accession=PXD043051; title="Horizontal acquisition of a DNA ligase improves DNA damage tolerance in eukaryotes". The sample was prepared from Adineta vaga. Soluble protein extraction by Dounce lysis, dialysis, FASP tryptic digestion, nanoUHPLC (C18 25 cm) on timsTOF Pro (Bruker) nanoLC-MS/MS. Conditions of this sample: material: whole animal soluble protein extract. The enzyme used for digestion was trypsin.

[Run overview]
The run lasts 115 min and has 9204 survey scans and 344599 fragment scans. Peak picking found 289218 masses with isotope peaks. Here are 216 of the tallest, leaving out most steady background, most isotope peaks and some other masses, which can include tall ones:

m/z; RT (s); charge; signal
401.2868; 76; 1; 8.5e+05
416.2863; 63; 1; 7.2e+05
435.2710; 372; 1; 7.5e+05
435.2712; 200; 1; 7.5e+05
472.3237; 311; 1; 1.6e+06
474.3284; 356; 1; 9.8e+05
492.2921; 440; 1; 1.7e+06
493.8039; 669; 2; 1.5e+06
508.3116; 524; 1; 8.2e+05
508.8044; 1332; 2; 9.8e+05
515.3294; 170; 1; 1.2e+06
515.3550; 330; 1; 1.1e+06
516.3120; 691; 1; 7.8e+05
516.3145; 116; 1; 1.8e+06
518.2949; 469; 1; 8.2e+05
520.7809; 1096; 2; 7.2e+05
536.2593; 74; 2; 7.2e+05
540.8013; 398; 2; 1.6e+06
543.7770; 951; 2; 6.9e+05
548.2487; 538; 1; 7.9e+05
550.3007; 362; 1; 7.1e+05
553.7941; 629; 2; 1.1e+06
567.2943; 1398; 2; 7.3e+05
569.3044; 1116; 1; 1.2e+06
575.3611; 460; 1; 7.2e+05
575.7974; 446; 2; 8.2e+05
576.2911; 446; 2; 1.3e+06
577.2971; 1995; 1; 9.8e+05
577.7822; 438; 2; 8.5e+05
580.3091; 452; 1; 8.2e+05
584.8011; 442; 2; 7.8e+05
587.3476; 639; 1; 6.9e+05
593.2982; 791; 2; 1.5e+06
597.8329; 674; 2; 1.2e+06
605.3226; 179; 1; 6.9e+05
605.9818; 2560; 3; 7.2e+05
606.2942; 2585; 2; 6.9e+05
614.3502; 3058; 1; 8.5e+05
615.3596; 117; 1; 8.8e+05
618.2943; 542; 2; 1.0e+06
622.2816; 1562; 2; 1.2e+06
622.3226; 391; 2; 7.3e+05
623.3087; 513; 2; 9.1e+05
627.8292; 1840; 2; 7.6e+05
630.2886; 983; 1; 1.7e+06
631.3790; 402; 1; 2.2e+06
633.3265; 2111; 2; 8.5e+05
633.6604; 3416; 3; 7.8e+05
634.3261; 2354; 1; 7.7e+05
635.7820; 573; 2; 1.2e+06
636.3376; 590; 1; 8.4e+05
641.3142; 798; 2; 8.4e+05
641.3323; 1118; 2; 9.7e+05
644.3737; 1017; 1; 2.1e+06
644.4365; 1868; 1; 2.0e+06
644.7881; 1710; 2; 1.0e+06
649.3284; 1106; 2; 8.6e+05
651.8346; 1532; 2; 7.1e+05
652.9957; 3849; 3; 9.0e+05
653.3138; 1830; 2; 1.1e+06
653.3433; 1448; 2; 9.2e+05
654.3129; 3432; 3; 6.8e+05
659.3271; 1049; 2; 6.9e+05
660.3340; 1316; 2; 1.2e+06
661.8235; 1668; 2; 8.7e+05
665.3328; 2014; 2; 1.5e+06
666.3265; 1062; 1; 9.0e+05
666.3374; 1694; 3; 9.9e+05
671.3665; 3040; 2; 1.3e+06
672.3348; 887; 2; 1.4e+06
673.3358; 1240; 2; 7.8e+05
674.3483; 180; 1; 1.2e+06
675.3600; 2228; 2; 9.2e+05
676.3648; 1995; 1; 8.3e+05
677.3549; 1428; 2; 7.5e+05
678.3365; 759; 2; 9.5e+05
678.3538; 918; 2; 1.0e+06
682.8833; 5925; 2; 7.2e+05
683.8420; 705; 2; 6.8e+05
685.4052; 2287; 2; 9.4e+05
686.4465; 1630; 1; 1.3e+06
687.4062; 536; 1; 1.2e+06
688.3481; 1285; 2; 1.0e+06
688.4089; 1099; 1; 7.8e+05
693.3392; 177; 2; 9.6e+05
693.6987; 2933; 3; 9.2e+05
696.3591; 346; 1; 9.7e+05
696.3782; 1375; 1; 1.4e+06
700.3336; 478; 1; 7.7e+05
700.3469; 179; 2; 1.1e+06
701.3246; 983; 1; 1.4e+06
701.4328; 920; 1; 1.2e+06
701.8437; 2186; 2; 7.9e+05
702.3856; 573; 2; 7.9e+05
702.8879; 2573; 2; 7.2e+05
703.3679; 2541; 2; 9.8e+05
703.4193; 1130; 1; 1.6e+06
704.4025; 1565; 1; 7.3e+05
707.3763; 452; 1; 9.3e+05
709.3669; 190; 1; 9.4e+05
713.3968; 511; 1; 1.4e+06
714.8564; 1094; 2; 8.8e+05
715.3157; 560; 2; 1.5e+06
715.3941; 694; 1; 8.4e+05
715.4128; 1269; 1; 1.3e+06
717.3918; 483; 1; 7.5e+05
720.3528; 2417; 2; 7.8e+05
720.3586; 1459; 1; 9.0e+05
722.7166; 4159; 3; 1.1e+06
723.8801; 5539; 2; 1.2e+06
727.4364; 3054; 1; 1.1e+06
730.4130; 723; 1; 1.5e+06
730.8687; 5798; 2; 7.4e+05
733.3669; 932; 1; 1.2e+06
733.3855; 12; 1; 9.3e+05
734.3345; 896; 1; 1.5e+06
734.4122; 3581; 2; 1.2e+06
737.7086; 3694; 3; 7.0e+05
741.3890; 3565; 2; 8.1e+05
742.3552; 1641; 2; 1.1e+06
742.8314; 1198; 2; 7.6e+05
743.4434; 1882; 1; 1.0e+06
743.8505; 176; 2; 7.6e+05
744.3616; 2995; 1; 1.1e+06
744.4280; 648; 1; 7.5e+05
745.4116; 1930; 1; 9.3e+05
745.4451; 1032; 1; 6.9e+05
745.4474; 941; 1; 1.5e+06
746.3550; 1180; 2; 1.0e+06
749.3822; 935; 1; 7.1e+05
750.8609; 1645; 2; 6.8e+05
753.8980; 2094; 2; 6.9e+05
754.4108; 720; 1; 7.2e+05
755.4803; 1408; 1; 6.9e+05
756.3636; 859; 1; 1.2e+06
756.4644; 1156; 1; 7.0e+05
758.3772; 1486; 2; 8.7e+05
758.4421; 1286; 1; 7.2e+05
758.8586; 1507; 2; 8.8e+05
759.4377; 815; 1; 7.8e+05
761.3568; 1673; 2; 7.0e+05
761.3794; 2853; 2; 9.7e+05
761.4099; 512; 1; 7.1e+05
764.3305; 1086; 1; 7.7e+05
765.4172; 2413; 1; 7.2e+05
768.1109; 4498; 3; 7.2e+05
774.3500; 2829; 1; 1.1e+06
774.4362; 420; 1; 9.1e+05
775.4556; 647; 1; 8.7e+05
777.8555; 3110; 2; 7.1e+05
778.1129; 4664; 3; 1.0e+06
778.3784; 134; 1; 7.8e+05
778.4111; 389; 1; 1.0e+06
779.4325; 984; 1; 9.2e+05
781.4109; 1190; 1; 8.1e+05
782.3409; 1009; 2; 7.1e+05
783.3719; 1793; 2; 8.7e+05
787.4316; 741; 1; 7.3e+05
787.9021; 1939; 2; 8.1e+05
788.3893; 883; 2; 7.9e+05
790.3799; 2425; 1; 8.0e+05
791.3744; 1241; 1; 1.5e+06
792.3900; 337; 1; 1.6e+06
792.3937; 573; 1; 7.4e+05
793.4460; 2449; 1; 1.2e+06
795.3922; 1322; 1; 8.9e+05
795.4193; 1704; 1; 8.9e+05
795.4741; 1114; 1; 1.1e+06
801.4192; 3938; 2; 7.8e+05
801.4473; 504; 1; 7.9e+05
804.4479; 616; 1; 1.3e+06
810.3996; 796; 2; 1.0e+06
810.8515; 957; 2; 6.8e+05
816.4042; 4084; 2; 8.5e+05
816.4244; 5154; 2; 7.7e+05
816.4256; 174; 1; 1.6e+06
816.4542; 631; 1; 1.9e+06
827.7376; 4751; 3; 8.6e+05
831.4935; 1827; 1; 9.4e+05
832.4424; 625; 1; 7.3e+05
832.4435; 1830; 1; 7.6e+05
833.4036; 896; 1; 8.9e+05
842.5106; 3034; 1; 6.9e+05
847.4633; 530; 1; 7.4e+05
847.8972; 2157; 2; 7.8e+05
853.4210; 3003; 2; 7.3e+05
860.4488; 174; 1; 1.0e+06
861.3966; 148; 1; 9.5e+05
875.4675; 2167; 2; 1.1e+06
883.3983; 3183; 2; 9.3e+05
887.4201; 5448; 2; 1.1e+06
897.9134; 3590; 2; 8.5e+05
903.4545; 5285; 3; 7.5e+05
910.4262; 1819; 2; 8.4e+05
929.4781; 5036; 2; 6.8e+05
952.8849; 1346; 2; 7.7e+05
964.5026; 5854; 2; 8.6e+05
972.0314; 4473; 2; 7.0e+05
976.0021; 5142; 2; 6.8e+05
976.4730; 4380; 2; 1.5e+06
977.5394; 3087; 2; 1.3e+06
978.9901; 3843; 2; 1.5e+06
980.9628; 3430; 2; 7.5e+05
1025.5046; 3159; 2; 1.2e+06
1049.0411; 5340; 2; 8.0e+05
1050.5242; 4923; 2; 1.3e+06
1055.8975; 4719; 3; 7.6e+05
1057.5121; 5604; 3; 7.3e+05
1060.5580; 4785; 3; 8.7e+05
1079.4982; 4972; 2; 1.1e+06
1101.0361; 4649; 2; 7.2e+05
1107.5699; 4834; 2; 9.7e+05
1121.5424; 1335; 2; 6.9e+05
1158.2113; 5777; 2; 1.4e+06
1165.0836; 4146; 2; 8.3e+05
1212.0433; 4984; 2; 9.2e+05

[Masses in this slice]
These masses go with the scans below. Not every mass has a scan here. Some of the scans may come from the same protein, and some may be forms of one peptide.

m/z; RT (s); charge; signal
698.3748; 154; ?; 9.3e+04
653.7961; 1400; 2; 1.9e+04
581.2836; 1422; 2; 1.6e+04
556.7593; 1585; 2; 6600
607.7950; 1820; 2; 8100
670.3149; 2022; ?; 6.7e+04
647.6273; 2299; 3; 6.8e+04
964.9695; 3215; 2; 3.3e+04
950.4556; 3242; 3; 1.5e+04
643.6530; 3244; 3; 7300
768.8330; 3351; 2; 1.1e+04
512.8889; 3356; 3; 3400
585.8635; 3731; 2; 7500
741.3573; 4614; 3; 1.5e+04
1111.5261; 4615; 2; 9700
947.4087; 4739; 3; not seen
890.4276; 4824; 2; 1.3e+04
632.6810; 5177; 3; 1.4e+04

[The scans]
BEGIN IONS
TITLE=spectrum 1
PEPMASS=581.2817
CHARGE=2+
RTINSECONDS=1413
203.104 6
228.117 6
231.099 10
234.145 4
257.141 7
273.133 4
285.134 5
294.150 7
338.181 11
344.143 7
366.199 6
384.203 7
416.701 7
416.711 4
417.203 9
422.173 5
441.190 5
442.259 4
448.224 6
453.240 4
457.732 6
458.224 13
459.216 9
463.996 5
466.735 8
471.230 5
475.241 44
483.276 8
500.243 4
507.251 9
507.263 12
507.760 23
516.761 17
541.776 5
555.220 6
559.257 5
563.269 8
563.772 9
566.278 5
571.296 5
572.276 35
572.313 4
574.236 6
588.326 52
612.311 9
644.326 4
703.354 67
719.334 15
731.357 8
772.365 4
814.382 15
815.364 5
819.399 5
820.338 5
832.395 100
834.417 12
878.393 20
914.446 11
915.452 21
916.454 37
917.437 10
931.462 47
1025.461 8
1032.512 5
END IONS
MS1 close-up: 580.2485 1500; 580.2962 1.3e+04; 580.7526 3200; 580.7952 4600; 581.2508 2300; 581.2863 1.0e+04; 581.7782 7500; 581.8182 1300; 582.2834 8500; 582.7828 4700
Possible sequences:
1) ETVEDLHYR [99%]
Protein: GTP-binding protein Rhes (EDS130_LOCUS27491, A0A814ZDK8, Adineta ricciae)
Peaks accounted for:
203.104 a2
231.099 b2
338.181 y2
344.143 internal VED
416.701 y6++
475.241 y3
507.760 y8-H2O++
516.761 y8++
571.296 y4-NH3
572.276 parent-H2O++
574.236 b5
588.326 y4
703.354 y5
814.382 y6-H2O
815.364 y6-NH3
832.395 y6
914.446 y7-NH3
931.462 y7
1032.512 y8
Likely interfering peptide: HFIVDEC[+57.0215]DK/2 at m/z 581.76, with b2 285.134, y3 422.173, b5 612.311, y7 878.393, y8 1025.461

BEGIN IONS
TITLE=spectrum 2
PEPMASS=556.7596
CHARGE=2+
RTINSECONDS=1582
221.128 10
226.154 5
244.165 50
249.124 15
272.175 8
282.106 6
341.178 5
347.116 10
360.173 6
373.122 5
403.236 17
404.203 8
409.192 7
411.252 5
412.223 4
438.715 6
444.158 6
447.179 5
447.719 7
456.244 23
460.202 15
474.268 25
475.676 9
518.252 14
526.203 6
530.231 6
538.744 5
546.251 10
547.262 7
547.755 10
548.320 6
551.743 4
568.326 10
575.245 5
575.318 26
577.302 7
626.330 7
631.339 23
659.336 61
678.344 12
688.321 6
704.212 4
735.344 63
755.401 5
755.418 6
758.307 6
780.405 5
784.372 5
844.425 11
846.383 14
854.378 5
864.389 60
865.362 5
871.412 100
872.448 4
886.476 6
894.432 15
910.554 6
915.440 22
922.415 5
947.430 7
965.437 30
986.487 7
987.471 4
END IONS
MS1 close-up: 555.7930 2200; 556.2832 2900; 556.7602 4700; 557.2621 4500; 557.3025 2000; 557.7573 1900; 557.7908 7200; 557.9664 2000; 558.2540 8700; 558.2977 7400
Possible sequences:
1) FTEC[+57.0215]TALDR [99%]
Protein: GTP-binding protein Rhes (EDS130_LOCUS27491, A0A814ZDK8, Adineta ricciae)
Peaks accounted for:
221.128 a2
249.124 b2
474.268 y4
547.755 parent-H2O++
575.318 y5
735.344 y6
846.383 y7-H2O
864.389 y7
947.430 y8-H2O
965.437 y8

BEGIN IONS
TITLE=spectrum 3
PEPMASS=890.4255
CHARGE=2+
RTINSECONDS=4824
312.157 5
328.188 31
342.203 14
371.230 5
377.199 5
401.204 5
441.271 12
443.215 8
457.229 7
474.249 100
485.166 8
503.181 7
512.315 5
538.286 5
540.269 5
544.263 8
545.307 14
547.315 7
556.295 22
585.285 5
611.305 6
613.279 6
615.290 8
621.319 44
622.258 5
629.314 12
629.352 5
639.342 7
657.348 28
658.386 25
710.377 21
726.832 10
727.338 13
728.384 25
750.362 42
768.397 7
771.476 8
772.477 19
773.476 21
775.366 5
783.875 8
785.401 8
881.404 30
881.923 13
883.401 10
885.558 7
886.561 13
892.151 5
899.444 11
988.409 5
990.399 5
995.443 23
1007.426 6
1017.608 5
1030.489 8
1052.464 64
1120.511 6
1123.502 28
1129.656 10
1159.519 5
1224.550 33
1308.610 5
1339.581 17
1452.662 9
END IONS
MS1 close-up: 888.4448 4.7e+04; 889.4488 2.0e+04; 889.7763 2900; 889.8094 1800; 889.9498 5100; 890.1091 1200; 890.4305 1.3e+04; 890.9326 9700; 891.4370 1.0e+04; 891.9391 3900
Possible sequences:
1) VDILDTAGNMEFPAMR [99%]
Protein: GTP-binding protein Rhes (EDS130_LOCUS27491, A0A814ZDK8, Adineta ricciae)
Peaks accounted for:
328.188 b3
342.203 internal DIL
377.199 y3
401.204 internal LDTA
441.271 b4
457.229 y4-NH3
474.249 y4
538.286 b5-H2O
556.295 b5
621.319 y5
629.352 a6
639.342 b6-H2O
657.348 b6
710.377 b7-H2O
726.832 y13++
727.338 y13++ iso1
728.384 b7
750.362 y6
785.401 b8
881.404 y7
881.923 parent-NH3++
899.444 b9
995.443 y8
1030.489 b10
1052.464 y9
1123.502 y10
1159.519 b11
1224.550 y11
1339.581 y12
1452.662 y13

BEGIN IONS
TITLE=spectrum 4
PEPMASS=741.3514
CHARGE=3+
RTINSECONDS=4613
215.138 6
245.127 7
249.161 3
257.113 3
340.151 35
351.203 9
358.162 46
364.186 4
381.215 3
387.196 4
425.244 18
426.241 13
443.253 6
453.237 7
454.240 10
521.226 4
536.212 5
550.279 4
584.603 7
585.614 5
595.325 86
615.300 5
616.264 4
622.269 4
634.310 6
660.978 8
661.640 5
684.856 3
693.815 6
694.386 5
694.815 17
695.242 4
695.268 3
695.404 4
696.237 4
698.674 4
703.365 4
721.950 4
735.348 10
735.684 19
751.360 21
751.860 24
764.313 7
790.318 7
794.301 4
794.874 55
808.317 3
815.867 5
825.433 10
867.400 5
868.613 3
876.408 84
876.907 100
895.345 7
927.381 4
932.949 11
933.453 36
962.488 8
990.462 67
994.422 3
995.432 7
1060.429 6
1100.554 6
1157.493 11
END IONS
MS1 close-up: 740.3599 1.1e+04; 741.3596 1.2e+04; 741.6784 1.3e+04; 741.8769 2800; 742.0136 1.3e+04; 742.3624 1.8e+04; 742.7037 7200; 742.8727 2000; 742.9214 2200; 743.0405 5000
Possible sequences:
1) EIDIYSLC[+57.0215]EHHMVPFFGK [99%]
Protein: GTP cyclohydrolase 1 (XAT740_LOCUS27839, A0A815CBG8, Adineta ricciae)
Peaks accounted for:
215.138 a2
245.127 internal PF
340.151 b3-H2O
351.203 y3
358.162 b3
364.186 internal IYS
453.237 b4-H2O
550.279 y9++
595.325 y5
634.310 b5
694.386 y6
694.815 y11++
735.348 parent-H2O+++
735.684 parent-NH3+++
751.360 y12++
751.860 y12++ iso1
794.874 y13++
825.433 y7
867.400 y14-H2O++
876.408 y14++
876.907 y14++ iso1
932.949 y15++
962.488 y8
990.462 y16++

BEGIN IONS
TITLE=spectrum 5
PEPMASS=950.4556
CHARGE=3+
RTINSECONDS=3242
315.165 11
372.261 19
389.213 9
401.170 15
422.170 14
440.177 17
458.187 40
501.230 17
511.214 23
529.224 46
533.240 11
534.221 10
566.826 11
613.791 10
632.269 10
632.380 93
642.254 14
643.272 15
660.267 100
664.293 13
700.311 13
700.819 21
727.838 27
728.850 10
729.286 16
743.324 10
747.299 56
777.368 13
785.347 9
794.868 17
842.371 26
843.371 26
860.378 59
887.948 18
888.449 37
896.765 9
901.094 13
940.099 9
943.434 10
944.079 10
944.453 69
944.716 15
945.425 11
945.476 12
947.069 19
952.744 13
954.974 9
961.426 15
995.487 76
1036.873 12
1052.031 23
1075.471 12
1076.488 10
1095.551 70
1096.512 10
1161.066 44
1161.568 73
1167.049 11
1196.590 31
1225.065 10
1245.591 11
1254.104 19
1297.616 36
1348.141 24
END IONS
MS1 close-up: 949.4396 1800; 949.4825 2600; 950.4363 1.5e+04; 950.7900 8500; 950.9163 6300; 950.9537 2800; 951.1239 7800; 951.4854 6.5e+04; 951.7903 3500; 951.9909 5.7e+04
Possible sequences: no peptide assigned

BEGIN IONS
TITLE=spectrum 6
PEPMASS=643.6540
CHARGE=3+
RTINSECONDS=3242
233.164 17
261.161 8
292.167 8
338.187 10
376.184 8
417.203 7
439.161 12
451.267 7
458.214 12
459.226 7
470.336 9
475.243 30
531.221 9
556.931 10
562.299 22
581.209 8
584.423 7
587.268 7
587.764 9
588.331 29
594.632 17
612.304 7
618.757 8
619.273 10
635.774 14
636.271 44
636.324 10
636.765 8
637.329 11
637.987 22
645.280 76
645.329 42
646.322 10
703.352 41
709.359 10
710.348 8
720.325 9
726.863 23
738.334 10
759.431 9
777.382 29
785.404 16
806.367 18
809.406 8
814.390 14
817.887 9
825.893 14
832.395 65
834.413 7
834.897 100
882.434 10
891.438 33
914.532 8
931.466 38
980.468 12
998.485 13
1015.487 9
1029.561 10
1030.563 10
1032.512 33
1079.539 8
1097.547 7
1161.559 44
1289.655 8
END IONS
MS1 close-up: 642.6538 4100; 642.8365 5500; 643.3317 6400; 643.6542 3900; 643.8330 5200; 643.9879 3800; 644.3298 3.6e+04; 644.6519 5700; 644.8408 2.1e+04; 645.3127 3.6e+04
Compared with scan 1, the neutral mass is about 767.39 Da heavier. Recurring here: that scan's y2, y3, y4, y5, y6, y7 and y8. Shifted by that mass: scan 1's b2 to 998.485 (b8 here).
Possible sequences:
1) FLDTYKETVEDLHYR [99%]
Protein: GTP-binding protein Rhes (EDS130_LOCUS27491, A0A814ZDK8, Adineta ricciae)
Peaks accounted for:
233.164 a2
261.161 b2
292.167 internal YK
338.187 y2
376.184 b3
458.214 y3-NH3
459.226 b4-H2O
475.243 y3
556.931 y13+++
588.331 y4
594.632 y14+++
636.324 y10-H2O++
637.987 parent-NH3+++
645.329 y10++
703.352 y5
726.863 y11++
777.382 y12++
814.390 y6-H2O
825.893 y13-H2O++
832.395 y6
834.897 y13++
882.434 y14-H2O++
891.438 y14++
931.466 y7
980.468 b8-H2O
998.485 b8
1015.487 y8-NH3
1032.512 y8
1079.539 b9-H2O
1097.547 b9
1161.559 y9
1289.655 y10

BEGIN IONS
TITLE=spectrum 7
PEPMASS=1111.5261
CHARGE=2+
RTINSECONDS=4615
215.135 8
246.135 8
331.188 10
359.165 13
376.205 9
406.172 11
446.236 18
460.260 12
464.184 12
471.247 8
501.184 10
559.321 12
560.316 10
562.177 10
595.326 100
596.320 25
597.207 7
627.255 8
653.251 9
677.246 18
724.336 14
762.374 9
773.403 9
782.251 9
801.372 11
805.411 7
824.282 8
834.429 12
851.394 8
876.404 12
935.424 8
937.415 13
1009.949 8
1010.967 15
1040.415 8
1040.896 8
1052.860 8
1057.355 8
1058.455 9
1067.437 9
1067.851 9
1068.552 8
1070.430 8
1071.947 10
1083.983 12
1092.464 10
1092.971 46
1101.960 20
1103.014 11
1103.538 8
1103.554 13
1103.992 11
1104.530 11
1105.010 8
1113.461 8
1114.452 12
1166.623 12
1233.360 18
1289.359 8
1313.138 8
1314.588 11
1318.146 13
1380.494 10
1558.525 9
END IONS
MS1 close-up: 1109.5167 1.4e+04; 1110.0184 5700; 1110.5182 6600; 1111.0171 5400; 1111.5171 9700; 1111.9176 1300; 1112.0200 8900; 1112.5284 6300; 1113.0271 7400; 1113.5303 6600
Possible sequences:
1) EIDIYSLC[+57.0215]EHHMVPFFGK [60%]
Protein: GTP cyclohydrolase 1 (XAT740_LOCUS27839, A0A815CBG8, Adineta ricciae), if the peptide is right
Peaks accounted for:
471.247 b4
595.326 y5
834.429 b7
876.404 y14++
1103.014 parent-NH3++

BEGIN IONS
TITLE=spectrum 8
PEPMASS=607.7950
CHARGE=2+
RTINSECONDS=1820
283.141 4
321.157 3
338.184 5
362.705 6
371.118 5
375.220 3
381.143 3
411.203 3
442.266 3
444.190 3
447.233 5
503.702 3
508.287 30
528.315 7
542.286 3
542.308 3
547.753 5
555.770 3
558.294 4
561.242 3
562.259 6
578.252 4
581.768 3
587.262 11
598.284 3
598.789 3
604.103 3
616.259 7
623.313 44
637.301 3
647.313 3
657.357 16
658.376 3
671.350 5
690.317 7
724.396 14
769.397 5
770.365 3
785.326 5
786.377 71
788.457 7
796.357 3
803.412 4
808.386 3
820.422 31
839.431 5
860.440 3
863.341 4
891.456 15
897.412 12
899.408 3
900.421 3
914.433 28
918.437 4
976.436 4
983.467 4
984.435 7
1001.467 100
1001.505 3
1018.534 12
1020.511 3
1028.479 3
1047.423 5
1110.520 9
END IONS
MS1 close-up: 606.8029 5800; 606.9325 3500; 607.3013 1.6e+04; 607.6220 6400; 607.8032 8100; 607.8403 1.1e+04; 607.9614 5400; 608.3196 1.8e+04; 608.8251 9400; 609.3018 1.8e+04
Possible sequences:
1) NVSQYDGIYR [99%]
Protein: Ataxin 2 SM domain-containing protein (IZO911_LOCUS2864, A0A813NCG1, Adineta steineri)
Peaks accounted for:
283.141 b3-H2O
321.157 y2-NH3
338.184 y2
508.287 y4
598.789 parent-H2O++
623.313 y5
786.377 y6
897.412 y7-NH3
914.433 y7
984.435 y8-NH3
1001.467 y8

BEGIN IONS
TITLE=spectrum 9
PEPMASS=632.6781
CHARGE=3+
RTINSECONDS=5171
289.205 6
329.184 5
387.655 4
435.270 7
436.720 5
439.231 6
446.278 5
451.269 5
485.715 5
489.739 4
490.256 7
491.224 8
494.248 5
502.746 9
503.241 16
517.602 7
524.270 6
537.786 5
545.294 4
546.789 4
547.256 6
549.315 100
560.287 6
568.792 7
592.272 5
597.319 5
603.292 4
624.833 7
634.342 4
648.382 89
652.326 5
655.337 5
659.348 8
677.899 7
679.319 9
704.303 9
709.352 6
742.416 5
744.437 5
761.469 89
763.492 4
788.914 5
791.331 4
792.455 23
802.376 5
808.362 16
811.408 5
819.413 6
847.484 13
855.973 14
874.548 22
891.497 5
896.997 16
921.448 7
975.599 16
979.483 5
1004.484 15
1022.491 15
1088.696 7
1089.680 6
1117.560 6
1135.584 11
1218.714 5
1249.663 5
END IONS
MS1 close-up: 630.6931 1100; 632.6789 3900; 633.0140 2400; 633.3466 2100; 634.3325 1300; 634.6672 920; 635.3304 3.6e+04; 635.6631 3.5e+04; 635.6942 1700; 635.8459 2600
Possible sequences:
1) SDLNFSSGLTILPGLSFK [90%]
Protein: Myosin tail domain-containing protein (JYZ213_LOCUS15885, A0A814GP52, Adineta steineri)
Peaks accounted for:
648.382 y6
744.437 y7-NH3
761.469 y7
791.331 b8-NH3
808.362 b8
847.484 y16++
874.548 y8
921.448 b9
975.599 y9
1004.484 b10-H2O
1022.491 b10
1088.696 y10
1117.560 b11-H2O
1135.584 b11

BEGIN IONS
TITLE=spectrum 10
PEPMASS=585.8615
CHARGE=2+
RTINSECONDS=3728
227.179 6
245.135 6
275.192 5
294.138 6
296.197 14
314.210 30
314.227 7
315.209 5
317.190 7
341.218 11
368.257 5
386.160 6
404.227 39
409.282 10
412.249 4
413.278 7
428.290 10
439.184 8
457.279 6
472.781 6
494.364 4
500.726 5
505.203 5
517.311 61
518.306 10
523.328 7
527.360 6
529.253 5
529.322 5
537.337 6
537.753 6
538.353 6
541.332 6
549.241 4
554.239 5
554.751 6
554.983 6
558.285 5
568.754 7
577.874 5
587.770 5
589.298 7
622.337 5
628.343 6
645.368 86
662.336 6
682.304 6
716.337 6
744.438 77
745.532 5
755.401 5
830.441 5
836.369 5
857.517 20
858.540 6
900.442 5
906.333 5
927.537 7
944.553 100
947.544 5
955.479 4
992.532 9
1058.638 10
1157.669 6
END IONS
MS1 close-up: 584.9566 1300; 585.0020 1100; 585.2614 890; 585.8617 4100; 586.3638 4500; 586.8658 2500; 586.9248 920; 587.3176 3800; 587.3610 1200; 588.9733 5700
Possible sequences:
1) LLSLVQLSAAR [99%]
Protein: GTP-binding protein Rhes (EDS130_LOCUS27491, A0A814ZDK8, Adineta ricciae)
Peaks accounted for:
227.179 b2
296.197 b3-H2O
314.210 b3
317.190 y3
341.218 internal LVQ
404.227 y4
409.282 b4-H2O
413.278 internal LSLV
472.781 y9++
517.311 y5
529.322 y10++
628.343 y6-NH3
645.368 y6
744.438 y7
857.517 y8
927.537 y9-NH3
944.553 y9

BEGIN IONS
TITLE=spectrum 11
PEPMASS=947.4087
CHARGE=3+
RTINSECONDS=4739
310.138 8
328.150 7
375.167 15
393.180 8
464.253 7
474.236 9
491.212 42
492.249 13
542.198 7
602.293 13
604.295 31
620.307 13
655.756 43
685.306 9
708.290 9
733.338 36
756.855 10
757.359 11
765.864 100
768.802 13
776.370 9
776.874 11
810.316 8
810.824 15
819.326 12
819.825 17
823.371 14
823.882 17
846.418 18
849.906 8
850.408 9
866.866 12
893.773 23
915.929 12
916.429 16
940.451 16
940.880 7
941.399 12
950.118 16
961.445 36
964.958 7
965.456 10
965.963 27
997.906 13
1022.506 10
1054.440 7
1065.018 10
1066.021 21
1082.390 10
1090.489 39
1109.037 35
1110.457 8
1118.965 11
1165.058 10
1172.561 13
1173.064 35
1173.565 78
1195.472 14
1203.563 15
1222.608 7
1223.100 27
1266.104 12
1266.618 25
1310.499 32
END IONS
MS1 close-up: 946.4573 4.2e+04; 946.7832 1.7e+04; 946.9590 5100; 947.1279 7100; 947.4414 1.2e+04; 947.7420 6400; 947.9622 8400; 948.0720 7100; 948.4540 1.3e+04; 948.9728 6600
Possible sequences: no reliable match

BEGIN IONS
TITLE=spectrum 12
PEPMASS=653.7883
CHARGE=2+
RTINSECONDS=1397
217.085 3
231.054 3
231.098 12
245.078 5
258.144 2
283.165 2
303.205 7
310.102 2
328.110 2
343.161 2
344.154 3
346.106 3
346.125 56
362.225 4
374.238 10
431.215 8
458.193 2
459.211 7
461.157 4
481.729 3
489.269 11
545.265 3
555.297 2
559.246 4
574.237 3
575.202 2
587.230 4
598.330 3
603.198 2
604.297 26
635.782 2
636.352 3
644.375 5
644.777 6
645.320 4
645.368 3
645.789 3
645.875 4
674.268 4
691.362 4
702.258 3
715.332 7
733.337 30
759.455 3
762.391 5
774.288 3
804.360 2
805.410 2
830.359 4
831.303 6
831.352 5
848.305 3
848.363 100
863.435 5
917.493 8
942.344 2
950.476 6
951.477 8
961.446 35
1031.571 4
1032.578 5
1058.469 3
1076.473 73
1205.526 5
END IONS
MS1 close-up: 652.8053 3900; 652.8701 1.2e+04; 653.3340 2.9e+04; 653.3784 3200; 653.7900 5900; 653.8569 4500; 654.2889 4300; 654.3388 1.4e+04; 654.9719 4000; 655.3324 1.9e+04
Possible sequences:
1) TEDIDEDDAGVK [99%]
Protein: a variant or close relative of Ataxin 2 SM domain-containing protein (IZO911_LOCUS2864, A0A813NCG1, Adineta steineri)
Peaks accounted for:
231.098 b2
245.078 internal ED
303.205 y3
328.110 b3-H2O
343.161 internal DAGV
346.125 b3
374.238 y4
431.215 a4
459.211 b4
489.269 y5
574.237 b5
604.297 y6
644.777 parent-H2O++
715.332 y7-H2O
733.337 y7
830.359 y8-H2O
831.352 y8-NH3
848.363 y8
961.446 y9
1058.469 y10-H2O
1076.473 y10
1205.526 y11

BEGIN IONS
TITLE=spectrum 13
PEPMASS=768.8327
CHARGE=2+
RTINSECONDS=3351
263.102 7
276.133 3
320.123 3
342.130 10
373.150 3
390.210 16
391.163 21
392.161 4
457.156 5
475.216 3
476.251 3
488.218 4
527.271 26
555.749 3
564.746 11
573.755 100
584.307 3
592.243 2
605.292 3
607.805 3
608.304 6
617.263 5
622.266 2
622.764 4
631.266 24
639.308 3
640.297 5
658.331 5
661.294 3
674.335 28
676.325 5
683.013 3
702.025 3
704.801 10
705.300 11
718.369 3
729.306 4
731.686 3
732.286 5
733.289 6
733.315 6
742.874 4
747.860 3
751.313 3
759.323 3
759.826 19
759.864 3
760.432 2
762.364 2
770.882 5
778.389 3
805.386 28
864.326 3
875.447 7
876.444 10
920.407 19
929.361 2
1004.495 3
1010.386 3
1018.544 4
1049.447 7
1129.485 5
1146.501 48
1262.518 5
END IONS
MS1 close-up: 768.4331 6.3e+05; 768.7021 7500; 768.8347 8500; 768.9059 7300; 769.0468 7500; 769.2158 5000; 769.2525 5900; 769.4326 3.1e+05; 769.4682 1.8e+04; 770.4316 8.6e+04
Possible sequences:
1) AGFDPEDMFHTNR [99%]
Protein: Ataxin 2 SM domain-containing protein (IZO911_LOCUS2864, A0A813NCG1, Adineta steineri)
Peaks accounted for:
263.102 internal FD
276.133 b3
320.123 internal GFD
342.130 internal DPE
373.150 b4-H2O
390.210 y3
391.163 b4
457.156 internal DPED
488.218 b5
527.271 y4
564.746 y9-H2O++
573.755 y9++
617.263 b6
622.266 y10-H2O++
622.764 y10-NH3++
631.266 y10++
674.335 y5
704.801 y11++
705.300 y11++ iso1
732.286 b7
733.315 y12++
759.826 parent-H2O++
805.386 y6
920.407 y7
1010.386 b9
1049.447 y8
1129.485 y9-NH3
1146.501 y9

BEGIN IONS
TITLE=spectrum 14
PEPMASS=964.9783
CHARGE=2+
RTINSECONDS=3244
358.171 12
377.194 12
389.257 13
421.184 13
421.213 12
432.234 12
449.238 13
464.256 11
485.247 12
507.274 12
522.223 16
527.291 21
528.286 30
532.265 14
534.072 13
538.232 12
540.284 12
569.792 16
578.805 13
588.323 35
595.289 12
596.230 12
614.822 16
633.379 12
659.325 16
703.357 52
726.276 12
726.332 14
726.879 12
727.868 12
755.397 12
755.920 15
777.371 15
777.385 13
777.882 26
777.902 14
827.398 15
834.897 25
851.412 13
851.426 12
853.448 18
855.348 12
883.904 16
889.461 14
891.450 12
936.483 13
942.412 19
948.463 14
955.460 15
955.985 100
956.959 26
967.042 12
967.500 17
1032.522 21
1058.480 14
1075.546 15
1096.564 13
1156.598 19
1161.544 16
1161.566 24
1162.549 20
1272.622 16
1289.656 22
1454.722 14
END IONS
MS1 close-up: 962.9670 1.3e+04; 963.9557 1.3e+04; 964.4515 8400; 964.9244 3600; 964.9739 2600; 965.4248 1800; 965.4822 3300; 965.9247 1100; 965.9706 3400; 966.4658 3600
Same neutral mass as scan 6, at another charge and at about the same time. Recurring here: that scan's y4, y5, y8, y9, y10, y12++, y13++ and y14++.
Possible sequences:
1) FLDTYKETVEDLHYR [99%]
Protein: GTP-binding protein Rhes (EDS130_LOCUS27491, A0A814ZDK8, Adineta ricciae)
Peaks accounted for:
358.171 b3-H2O
421.213 internal YKE
540.284 b9-H2O++
588.323 y4
703.357 y5
727.868 b12++
777.385 y12++
834.897 y13++
891.450 y14++
955.985 parent-H2O++
1032.522 y8
1161.544 y9
1162.549 y9 iso1
1272.622 y10-NH3
1289.656 y10
1454.722 b12

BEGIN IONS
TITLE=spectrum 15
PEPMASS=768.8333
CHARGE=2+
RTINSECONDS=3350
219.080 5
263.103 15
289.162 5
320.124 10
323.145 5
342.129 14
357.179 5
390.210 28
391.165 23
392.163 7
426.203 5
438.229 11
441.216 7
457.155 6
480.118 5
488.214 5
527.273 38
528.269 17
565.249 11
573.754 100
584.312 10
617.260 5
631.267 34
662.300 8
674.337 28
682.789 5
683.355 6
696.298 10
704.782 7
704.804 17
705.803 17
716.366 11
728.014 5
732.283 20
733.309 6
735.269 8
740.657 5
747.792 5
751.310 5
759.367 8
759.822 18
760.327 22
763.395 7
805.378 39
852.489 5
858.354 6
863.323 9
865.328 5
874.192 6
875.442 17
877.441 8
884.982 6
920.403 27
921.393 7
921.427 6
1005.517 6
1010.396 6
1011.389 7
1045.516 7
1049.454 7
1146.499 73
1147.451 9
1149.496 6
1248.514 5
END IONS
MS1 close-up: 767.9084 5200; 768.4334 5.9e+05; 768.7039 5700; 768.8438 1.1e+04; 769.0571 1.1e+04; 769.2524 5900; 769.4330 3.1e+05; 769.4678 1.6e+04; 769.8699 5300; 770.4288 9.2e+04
Same precursor as scan 13 and at about the same time. Shared peaks include scan 13's y6, y7, y8, y9, y9++, y10++, y11++ and y12++.
Possible sequences:
1) AGFDPEDMFHTNR [99%]
Protein: Ataxin 2 SM domain-containing protein (IZO911_LOCUS2864, A0A813NCG1, Adineta steineri)
Peaks accounted for:
263.103 internal FD
289.162 y2
320.124 internal GFD
342.129 internal DPE
390.210 y3
391.165 b4
457.155 internal DPED
488.214 b5
527.273 y4
573.754 y9++
617.260 b6
631.267 y10++
674.337 y5
704.804 y11++
732.283 b7
733.309 y12++
759.822 parent-H2O++
760.327 parent-H2O++ iso1
805.378 y6
863.323 b8
920.403 y7
1010.396 b9
1049.454 y8
1146.499 y9
1147.451 b10

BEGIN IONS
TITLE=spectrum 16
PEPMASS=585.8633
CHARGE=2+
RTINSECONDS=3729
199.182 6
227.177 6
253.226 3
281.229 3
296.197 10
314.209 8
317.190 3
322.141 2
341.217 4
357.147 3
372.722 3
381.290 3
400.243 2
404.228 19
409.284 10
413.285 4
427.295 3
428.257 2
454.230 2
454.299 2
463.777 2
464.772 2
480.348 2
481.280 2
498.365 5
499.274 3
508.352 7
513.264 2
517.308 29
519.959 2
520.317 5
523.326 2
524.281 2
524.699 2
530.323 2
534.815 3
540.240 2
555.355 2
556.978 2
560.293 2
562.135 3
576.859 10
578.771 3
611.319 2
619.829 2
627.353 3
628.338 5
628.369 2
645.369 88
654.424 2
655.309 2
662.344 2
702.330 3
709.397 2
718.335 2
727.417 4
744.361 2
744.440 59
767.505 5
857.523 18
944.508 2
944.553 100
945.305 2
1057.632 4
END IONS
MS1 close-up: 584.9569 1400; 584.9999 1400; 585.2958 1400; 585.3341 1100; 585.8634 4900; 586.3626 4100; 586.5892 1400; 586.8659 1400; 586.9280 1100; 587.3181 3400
Same precursor as scan 10 and at about the same time. The peaks in common include that scan's b3, y3, y4, y5, y6, y7, y8 and y9.
Possible sequences:
1) LLSLVQLSAAR [99%]
Protein: GTP-binding protein Rhes (EDS130_LOCUS27491, A0A814ZDK8, Adineta ricciae)
Peaks accounted for:
199.182 a2
227.177 b2
296.197 b3-H2O
314.209 b3
317.190 y3
341.217 internal LVQ
372.722 y7++
404.228 y4
409.284 b4-H2O
427.295 b4
463.777 y9-H2O++
508.352 b5-H2O
517.308 y5
520.317 y10-H2O++
576.859 parent-H2O++
627.353 y6-H2O
628.338 y6-NH3
645.369 y6
654.424 b6
727.417 y7-NH3
744.440 y7
767.505 b7
857.523 y8
944.553 y9
1057.632 y10

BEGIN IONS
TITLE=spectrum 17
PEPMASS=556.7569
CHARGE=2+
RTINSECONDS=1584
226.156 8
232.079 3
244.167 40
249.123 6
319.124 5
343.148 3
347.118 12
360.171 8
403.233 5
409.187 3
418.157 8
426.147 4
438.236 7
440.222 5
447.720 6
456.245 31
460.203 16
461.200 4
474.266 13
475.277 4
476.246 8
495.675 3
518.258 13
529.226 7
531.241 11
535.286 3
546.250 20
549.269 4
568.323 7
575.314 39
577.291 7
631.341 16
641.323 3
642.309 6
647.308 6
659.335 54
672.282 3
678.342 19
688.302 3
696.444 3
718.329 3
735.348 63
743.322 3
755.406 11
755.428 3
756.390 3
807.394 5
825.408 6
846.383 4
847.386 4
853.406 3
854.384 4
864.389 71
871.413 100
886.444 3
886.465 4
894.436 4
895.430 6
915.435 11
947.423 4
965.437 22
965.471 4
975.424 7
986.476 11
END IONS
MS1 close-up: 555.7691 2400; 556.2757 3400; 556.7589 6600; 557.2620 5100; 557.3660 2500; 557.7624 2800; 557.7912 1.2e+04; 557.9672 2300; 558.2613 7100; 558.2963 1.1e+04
Same precursor as scan 2 and at about the same time. Recurring here: that scan's b2, y4, y5, y6, y7 and y8.
Possible sequences:
1) FTEC[+57.0215]TALDR [99%]
Protein: GTP-binding protein Rhes (EDS130_LOCUS27491, A0A814ZDK8, Adineta ricciae)
Peaks accounted for:
249.123 b2
403.233 y3
474.266 y4
575.314 y5
718.329 y6-NH3
735.348 y6
846.383 y7-H2O
847.386 y7-H2O iso1
864.389 y7
947.423 y8-H2O
965.437 y8

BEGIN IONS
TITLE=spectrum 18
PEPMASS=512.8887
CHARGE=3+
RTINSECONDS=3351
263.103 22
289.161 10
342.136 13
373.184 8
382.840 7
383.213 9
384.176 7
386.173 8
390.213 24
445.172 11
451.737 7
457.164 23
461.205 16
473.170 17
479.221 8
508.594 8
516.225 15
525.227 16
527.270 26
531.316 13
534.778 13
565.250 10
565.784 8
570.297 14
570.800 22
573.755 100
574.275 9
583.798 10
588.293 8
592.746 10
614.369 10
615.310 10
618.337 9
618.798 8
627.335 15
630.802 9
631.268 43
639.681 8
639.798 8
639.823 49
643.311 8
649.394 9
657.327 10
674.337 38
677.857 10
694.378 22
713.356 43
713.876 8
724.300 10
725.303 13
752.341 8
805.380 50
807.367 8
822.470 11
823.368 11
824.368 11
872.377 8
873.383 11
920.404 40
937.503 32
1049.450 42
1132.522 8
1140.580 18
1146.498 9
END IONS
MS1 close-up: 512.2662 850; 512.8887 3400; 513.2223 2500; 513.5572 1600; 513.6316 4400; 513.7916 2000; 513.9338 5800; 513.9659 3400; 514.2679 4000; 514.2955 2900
The same neutral mass as scan 13, at another charge and at about the same time. Recurring here: that scan's y4, y5, y6, y7, y8, y9, y9++ and y10++.
Possible sequences:
1) AGFDPEDMFHTNR [99%]
Protein: Ataxin 2 SM domain-containing protein (IZO911_LOCUS2864, A0A813NCG1, Adineta steineri)
Peaks accounted for:
263.103 internal FD
289.161 y2
373.184 y3-NH3
390.213 y3
473.170 internal PEDM
516.225 y8-H2O++
525.227 y8++
527.270 y4
573.755 y9++
631.268 y10++
674.337 y5
724.300 y12-H2O++
805.380 y6
920.404 y7
1049.450 y8
1146.498 y9

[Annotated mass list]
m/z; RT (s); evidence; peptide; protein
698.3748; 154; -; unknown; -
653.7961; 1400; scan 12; TEDIDEDDAGVK; a variant or close relative of Ataxin 2 SM domain-containing protein (A0A813NCG1)
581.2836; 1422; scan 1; ETVEDLHYR; GTP-binding protein Rhes (A0A814ZDK8)
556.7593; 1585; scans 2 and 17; FTEC[+57.0215]TALDR; GTP-binding protein Rhes (A0A814ZDK8)
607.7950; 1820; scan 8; NVSQYDGIYR; Ataxin 2 SM domain-containing protein (A0A813NCG1)
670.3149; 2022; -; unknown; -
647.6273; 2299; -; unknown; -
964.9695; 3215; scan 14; FLDTYKETVEDLHYR; GTP-binding protein Rhes (A0A814ZDK8)
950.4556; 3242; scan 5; unknown; -
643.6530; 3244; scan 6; FLDTYKETVEDLHYR; GTP-binding protein Rhes (A0A814ZDK8)
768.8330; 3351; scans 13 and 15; AGFDPEDMFHTNR; Ataxin 2 SM domain-containing protein (A0A813NCG1)
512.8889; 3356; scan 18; AGFDPEDMFHTNR; Ataxin 2 SM domain-containing protein (A0A813NCG1)
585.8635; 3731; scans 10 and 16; LLSLVQLSAAR; GTP-binding protein Rhes (A0A814ZDK8)
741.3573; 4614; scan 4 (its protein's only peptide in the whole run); EIDIYSLC[+57.0215]EHHMVPFFGK; GTP cyclohydrolase 1 (A0A815CBG8) (rests on one peptide)
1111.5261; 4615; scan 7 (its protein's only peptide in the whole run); EIDIYSLC[+57.0215]EHHMVPFFGK (uncertain); GTP cyclohydrolase 1 (A0A815CBG8), if the peptide is right (rests on one peptide)
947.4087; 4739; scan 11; unknown; -
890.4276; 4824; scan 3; VDILDTAGNMEFPAMR; GTP-binding protein Rhes (A0A814ZDK8)
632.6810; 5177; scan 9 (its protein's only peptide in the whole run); SDLNFSSGLTILPGLSFK; Myosin tail domain-containing protein (A0A814GP52) (rests on one peptide)

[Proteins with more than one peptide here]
- Scans 1, 2, 3, 6, 10, 14, 16 and 17: 5 peptides of GTP-binding protein Rhes (EDS130_LOCUS27491, A0A814ZDK8, Adineta ricciae). These scans cover residues 64-78, 89-104, 182-190 and 200-210 of its 271 residues.
- Scans 8, 12, 13, 15 and 18: 3 peptides of Ataxin 2 SM domain-containing protein (IZO911_LOCUS2864, A0A813NCG1, Adineta steineri) or of its close relatives.